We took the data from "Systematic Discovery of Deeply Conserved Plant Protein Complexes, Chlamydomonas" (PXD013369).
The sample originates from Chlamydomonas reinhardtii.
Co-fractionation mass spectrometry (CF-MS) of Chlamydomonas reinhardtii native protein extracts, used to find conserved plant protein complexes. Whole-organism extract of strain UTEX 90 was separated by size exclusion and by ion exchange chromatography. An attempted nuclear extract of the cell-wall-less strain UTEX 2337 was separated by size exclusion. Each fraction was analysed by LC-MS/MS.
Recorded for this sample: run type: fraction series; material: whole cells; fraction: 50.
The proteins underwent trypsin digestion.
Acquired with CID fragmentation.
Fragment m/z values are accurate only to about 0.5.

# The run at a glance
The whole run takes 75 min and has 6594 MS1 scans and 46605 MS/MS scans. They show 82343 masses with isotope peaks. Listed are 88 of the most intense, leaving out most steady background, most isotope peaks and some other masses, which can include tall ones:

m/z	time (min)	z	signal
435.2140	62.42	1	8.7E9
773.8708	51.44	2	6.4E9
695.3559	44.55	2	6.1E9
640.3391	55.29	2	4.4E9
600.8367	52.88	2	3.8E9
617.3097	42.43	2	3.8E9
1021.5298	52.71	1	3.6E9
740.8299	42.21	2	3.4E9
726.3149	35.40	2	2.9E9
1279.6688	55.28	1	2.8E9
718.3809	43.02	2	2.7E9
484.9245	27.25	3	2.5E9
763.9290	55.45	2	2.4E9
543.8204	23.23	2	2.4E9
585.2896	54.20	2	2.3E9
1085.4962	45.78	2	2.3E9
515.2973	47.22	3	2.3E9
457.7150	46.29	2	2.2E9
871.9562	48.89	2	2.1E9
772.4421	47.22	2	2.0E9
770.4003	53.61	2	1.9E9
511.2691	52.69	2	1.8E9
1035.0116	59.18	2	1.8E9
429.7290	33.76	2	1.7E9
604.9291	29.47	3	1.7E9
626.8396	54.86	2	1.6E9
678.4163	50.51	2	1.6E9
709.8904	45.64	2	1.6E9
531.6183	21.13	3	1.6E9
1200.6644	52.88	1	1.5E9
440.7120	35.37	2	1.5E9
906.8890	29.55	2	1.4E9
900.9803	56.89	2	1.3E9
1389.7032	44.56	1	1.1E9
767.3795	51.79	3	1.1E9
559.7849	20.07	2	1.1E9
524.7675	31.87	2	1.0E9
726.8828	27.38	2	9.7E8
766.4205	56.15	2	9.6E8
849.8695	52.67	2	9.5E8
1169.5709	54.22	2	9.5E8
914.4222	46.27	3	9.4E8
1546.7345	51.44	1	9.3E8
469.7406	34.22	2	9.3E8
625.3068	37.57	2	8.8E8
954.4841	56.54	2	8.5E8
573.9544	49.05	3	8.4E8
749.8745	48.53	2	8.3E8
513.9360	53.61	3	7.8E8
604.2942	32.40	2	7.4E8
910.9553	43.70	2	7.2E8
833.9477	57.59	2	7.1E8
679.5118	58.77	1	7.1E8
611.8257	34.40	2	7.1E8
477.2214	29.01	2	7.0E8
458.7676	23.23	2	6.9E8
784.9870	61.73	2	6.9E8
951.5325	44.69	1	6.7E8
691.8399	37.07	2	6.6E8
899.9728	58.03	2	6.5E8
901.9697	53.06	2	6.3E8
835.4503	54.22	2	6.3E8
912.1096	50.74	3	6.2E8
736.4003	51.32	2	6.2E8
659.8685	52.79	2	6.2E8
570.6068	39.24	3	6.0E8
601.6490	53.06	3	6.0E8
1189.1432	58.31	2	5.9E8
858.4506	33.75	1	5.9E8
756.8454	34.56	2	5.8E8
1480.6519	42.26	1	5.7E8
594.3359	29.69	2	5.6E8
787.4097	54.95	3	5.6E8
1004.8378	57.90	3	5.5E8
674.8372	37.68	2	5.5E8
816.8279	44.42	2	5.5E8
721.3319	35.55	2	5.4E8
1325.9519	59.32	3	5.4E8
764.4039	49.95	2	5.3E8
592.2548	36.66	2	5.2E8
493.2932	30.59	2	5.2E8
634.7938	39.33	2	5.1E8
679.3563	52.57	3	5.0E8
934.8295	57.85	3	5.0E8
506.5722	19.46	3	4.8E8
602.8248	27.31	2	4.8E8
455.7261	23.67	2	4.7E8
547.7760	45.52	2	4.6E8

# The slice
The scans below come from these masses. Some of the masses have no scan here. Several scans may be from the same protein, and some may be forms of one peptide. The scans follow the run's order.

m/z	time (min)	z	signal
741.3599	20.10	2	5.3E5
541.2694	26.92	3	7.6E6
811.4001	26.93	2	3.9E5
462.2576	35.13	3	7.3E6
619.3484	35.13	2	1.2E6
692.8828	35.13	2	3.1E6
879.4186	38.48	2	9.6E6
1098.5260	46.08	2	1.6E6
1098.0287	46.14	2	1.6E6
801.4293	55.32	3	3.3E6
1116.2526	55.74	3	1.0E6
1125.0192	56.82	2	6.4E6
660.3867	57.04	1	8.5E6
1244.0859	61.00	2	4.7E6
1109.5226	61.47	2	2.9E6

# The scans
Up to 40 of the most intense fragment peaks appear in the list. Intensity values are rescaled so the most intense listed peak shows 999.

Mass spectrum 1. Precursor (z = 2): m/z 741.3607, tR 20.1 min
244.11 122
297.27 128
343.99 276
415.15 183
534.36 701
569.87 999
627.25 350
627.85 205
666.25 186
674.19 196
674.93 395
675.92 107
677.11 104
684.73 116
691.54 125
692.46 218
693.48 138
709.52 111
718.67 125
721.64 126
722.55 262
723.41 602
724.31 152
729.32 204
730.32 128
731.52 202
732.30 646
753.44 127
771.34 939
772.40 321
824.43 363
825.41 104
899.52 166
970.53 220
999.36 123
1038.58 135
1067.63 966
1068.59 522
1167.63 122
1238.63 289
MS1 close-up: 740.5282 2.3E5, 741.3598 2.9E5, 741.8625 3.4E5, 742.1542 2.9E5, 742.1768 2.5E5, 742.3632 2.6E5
Likeliest peptide: (ac)-ADDAPAKPTEEAPK (confidence 0.99)
Source protein: RNA helicase (CHLRE_06g306850v5, A0A2K3DRJ8)
Explained peaks: 569.87 -> y11++; 1067.63 -> y10; 771.34 -> y7; 534.36 -> y10++; 732.30 -> p-H2O++; 1068.59 -> y10 isotope; 627.25 -> y12++; 772.40 -> y7 isotope; 1238.63 -> b12; 343.99 -> b3; 970.53 -> y9; 674.19 -> y6; 415.15 -> b4; 899.52 -> y8; 1038.58 -> b10; 297.27 -> y3-H2O; 753.44 -> y7-H2O; 1167.63 -> b11; 244.11 -> y2; 684.73 -> y13++

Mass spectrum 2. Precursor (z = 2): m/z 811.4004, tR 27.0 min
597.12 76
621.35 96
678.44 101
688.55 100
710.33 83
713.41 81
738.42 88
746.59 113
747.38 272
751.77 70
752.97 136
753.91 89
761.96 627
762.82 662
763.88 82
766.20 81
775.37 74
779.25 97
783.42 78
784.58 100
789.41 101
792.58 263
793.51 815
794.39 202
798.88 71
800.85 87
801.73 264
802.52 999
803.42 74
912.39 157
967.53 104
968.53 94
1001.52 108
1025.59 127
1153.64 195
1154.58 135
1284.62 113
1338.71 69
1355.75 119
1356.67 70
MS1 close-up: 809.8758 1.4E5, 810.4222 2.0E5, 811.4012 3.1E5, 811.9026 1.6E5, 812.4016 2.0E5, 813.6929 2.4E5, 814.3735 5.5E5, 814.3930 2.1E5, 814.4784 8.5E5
Likeliest peptide: EHAMGAIC(cam)NGIALHK (confidence 0.99)
Source protein: transketolase (CHLRE_02g080200v5, A8IAN1)
Explained peaks: 802.52 -> p-H2O++; 747.38 -> y14++; 1153.64 -> y11; 912.39 -> y8; 1154.58 -> b11; 1025.59 -> y9; 1355.75 -> y13; 1284.62 -> y12; 678.44 -> y13++; 621.35 -> y6-NH3; 710.33 -> b7; 597.12 -> b6; 1356.67 -> y13 isotope

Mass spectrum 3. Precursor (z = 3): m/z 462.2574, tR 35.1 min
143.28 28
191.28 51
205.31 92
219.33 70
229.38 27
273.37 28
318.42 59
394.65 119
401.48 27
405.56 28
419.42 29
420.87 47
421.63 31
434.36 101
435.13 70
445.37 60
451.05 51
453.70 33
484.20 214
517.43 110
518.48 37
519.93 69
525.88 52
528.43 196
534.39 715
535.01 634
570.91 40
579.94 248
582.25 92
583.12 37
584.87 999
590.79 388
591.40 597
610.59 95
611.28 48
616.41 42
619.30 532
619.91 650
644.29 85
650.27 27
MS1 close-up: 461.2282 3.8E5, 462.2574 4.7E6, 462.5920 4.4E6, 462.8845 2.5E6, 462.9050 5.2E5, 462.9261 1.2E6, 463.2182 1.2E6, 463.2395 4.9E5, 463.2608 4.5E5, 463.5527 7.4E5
Likeliest peptide: FGITVNHVVEAAK (confidence 0.99)
Source protein: transketolase (CHLRE_02g080200v5, A8IAN1)
Explained peaks: 534.39 -> y10++; 590.79 -> y11++; 484.20 -> y9++; 394.65 -> y11+++; 517.43 -> y5; 434.36 -> y8++; 610.59 -> y12-H2O++; 205.31 -> b2; 582.25 -> y11-H2O++; 318.42 -> b3; 616.41 -> y6; 419.42 -> b4

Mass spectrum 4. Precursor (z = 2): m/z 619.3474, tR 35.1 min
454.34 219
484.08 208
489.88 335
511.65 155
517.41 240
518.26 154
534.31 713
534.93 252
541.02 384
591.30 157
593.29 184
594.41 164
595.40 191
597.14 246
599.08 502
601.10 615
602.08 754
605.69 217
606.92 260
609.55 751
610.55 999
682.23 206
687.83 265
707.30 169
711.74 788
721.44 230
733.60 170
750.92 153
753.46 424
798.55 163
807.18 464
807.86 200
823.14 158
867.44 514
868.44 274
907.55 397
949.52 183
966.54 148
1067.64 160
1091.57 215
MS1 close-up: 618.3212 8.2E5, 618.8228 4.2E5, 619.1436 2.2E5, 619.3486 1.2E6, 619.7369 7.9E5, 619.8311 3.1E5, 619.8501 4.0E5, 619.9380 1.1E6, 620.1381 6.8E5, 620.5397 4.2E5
Compared with scan 3, the neutral mass is about 147.07 Da lighter. The two peak together, so the shorter may have broken off the longer in the ion source. Recurring here: scan 3's y5, y9++ and y10++.
Likeliest peptide: GITVNHVVEAAK (confidence 0.99)
Source protein: transketolase (CHLRE_02g080200v5, A8IAN1)
Explained peaks: 610.55 -> p-H2O++; 534.31 -> y10++; 867.44 -> y8; 753.46 -> y7; 868.44 -> y8 isotope; 517.41 -> y5; 721.44 -> b7; 1091.57 -> b11; 484.08 -> y9++; 949.52 -> b9; 1067.64 -> y10; 966.54 -> y9

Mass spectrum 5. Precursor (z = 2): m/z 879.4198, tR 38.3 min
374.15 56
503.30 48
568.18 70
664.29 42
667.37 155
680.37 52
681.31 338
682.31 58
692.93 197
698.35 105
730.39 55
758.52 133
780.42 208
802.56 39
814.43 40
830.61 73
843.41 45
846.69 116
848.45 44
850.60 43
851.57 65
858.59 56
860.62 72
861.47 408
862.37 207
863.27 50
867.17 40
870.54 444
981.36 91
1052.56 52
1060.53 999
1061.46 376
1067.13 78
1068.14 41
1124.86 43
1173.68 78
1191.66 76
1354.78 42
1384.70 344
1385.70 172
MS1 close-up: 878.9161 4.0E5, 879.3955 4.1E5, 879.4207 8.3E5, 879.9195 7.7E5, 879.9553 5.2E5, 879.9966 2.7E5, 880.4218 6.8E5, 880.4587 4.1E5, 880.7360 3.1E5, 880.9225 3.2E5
Likeliest peptide: QNMPNIPNC(cam)SVEGVAK (confidence 0.90)
Source protein: transketolase (CHLRE_02g080200v5, A8IAN1)
Explained peaks: 1060.53 -> y10; 870.54 -> p-H2O++; 1061.46 -> y10 isotope; 1384.70 -> y13; 681.31 -> b6-NH3; 692.93 -> y13++; 1385.70 -> y13 isotope; 758.52 -> y14++; 698.35 -> b6; 1173.68 -> y11; 568.18 -> b5-NH3; 682.31 -> b6-NH3 isotope; 374.15 -> b3; 680.37 -> b6-H2O; 1052.56 -> b9-NH3; 503.30 -> y5

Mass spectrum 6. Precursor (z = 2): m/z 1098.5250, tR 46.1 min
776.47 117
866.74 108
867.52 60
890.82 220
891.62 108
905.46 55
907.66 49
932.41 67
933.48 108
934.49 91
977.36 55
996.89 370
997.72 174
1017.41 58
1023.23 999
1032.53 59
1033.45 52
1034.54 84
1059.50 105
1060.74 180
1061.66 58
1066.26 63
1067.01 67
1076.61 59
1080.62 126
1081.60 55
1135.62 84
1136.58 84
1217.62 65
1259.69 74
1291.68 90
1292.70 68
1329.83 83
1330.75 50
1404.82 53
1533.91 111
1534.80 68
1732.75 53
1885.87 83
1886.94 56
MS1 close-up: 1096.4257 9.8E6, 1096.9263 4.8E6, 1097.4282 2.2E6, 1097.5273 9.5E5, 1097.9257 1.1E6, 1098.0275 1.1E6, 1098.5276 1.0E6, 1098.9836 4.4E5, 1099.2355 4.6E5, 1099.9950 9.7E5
Likeliest peptide: AMPDMLMIRPAGGNETAGAYK at M+2 (confidence 0.60); else AMPDMLMIRPAGGN(deam)ETAGAYK at M+1 (confidence 0.25)
Source protein: transketolase (CHLRE_02g080200v5, A8IAN1)
Explained peaks (first sequence): 996.89 -> y19++; 890.82 -> y17++; 1059.50 -> b9; 1291.68 -> y13; 1135.62 -> y12; 1292.70 -> y13 isotope; 1404.82 -> y14; 907.66 -> b18++

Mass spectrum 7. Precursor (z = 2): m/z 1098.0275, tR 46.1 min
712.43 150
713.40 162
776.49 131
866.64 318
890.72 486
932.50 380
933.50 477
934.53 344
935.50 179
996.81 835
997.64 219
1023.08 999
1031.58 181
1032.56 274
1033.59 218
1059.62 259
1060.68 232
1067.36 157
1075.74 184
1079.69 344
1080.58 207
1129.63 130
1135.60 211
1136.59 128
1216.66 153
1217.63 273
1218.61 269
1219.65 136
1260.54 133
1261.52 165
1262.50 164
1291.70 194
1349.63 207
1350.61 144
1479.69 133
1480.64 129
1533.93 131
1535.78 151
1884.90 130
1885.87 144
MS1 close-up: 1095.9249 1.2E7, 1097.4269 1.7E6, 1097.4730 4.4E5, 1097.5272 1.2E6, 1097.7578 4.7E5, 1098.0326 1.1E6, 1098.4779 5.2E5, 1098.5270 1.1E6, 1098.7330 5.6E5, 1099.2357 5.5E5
Likeliest peptide: AMPDMLMIRPAGGNETAGAYK at M+1 (confidence 0.90)
Source protein: transketolase (CHLRE_02g080200v5, A8IAN1)
Explained peaks: 996.81 -> y19++; 890.72 -> y17++; 1059.62 -> b9; 1135.60 -> y12; 1291.70 -> y13; 1031.58 -> a9; 1535.78 -> y15; 1885.87 -> b19 isotope; 1884.90 -> b19; 1136.59 -> y12 isotope

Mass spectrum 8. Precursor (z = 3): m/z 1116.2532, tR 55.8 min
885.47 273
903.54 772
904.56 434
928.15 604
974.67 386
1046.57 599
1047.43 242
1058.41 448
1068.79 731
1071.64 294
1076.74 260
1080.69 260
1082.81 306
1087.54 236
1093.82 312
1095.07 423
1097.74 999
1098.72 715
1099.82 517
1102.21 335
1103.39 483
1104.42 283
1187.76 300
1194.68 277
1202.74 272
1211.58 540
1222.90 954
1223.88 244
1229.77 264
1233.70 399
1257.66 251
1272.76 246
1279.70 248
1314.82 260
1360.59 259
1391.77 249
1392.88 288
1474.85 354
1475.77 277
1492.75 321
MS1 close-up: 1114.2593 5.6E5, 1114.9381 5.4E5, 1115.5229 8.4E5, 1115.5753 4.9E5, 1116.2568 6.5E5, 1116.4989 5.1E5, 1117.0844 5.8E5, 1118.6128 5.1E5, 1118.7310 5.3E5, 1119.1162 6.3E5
Likeliest peptide: QHSQTM(ox)INALAPALPGLIGGSADLAPSNLTLMK (confidence 0.90)
Source protein: transketolase (CHLRE_02g080200v5, A8IAN1)
Explained peaks: 1222.90 -> b25++; 903.54 -> y8; 1068.79 -> y22++; 928.15 -> y19++; 1211.58 -> b11; 904.56 -> y8 isotope; 974.67 -> y9; 1474.85 -> y15; 1492.75 -> b14; 1194.68 -> b11-NH3; 885.47 -> y8-H2O; 1202.74 -> y11; 1314.82 -> b27++; 1087.54 -> y10

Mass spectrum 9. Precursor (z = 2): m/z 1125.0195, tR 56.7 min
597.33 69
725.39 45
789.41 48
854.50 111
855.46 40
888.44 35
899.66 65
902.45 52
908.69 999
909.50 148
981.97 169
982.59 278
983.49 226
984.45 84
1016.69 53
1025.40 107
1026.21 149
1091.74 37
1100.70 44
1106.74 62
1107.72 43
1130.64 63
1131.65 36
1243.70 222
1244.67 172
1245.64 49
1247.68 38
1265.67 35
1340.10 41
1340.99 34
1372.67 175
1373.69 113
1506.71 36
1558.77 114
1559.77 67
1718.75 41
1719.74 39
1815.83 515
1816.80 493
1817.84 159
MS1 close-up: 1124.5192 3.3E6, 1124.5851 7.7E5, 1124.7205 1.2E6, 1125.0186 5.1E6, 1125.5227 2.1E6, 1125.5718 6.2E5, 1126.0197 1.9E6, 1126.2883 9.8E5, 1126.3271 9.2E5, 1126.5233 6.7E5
Likeliest peptide: VVSFPC(cam)WELFEEQSAEYK at M+1 (confidence 0.99)
Source protein: transketolase (CHLRE_02g080200v5, A8IAN1)
Explained peaks: 908.69 -> y14++; 1815.83 -> y14; 1816.80 -> y14 isotope; 983.49 -> y8; 1243.70 -> y10; 1372.67 -> y11; 1244.67 -> y10 isotope; 981.97 -> y15++; 1558.77 -> y12; 1373.69 -> y11 isotope; 854.50 -> y7; 1025.40 -> y16++; 984.45 -> y8 isotope; 597.33 -> y5; 1559.77 -> y12 isotope; 1130.64 -> y9; 1016.69 -> y16-H2O++; 725.39 -> y6; 1100.70 -> b9-H2O; 1718.75 -> y13; 855.46 -> y7 isotope; 1719.74 -> y13 isotope; 1247.68 -> b10-H2O; 1131.65 -> y9 isotope; 1506.71 -> b12-NH3; 1265.67 -> b10

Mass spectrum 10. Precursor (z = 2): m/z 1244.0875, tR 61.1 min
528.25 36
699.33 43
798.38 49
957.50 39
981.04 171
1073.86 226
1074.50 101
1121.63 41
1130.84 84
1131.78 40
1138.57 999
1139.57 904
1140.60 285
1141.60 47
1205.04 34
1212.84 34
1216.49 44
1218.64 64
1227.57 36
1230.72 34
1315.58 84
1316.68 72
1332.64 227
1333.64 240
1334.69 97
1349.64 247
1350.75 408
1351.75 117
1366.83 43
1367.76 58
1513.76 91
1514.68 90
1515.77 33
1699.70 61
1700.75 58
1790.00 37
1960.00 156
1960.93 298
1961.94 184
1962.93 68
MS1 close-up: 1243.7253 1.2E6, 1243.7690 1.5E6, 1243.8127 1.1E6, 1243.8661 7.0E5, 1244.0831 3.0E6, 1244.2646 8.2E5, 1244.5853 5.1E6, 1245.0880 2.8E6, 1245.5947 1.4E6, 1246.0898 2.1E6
Likeliest peptide: NLNWPYGEFEVPQDVYDVFR (confidence 0.90)
Source protein: transketolase (CHLRE_02g080200v5, A8IAN1)
Explained peaks: 1138.57 -> y9; 1139.57 -> y9 isotope; 1349.64 -> b11; 1332.64 -> b11-NH3; 1073.86 -> y17++; 1960.00 -> y16; 1513.76 -> y12; 1514.68 -> y12 isotope; 1130.84 -> y18++; 1699.70 -> y14; 1700.75 -> y14 isotope; 798.38 -> y6; 1366.83 -> y11; 699.33 -> y5; 957.50 -> b8-NH3; 528.25 -> b4

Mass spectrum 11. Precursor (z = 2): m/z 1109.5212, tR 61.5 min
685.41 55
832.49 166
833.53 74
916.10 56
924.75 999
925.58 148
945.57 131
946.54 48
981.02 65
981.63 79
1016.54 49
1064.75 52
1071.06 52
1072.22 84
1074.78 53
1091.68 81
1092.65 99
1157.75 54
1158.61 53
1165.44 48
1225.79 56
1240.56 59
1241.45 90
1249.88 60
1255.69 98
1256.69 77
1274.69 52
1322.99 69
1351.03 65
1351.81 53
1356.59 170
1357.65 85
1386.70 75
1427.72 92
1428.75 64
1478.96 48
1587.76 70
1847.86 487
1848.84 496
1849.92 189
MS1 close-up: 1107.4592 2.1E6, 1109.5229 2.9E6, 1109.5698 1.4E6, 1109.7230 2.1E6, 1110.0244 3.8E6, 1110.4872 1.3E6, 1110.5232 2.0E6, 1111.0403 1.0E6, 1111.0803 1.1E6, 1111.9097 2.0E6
Likeliest peptide: SGLIPYC(cam)ATFYIFTDYMR (confidence 0.99)
Source protein: transketolase (CHLRE_02g080200v5, A8IAN1)
Explained peaks: 924.75 -> y14++; 1848.84 -> y14 isotope; 1847.86 -> y14; 1356.59 -> y10; 832.49 -> y6; 945.57 -> y7; 1092.65 -> b10-H2O; 1255.69 -> y9; 1427.72 -> y11; 1357.65 -> y10 isotope; 1091.68 -> y8-NH3; 1256.69 -> y9 isotope; 1386.70 -> b12; 833.53 -> y6 isotope; 1587.76 -> y12; 981.02 -> y15++; 1428.75 -> y11 isotope; 685.41 -> y5

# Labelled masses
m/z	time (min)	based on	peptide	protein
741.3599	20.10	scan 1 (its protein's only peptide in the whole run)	(ac)-ADDAPAKPTEEAPK	RNA helicase (A0A2K3DRJ8) (rests on one peptide)
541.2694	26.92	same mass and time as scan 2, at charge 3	EHAMGAIC(cam)NGIALHK	transketolase (A8IAN1)
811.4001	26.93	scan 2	EHAMGAIC(cam)NGIALHK	transketolase (A8IAN1)
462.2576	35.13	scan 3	FGITVNHVVEAAK	transketolase (A8IAN1)
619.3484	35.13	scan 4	GITVNHVVEAAK	transketolase (A8IAN1)
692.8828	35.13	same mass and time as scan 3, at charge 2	FGITVNHVVEAAK	transketolase (A8IAN1)
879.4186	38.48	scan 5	QNMPNIPNC(cam)SVEGVAK	transketolase (A8IAN1)
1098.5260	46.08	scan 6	AMPDMLMIRPAGGNETAGAYK at M+2 (uncertain)	transketolase (A8IAN1)
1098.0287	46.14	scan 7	AMPDMLMIRPAGGNETAGAYK at M+1	transketolase (A8IAN1)
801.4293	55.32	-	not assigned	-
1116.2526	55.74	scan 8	QHSQTM(ox)INALAPALPGLIGGSADLAPSNLTLMK	transketolase (A8IAN1)
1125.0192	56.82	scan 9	VVSFPC(cam)WELFEEQSAEYK at M+1	transketolase (A8IAN1)
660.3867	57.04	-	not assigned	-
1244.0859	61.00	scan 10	NLNWPYGEFEVPQDVYDVFR	transketolase (A8IAN1)
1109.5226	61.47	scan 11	SGLIPYC(cam)ATFYIFTDYMR	transketolase (A8IAN1)

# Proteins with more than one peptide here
- Scans 2, 3, 4, 5, 6, 7, 8, 9, 10 and 11: 9 peptides of transketolase (CHLRE_02g080200v5, A8IAN1). These scans cover residues 330-349, 410-442, 463-495, 537-557, 574-589, 633-650 and 701-713 of its 718 residues.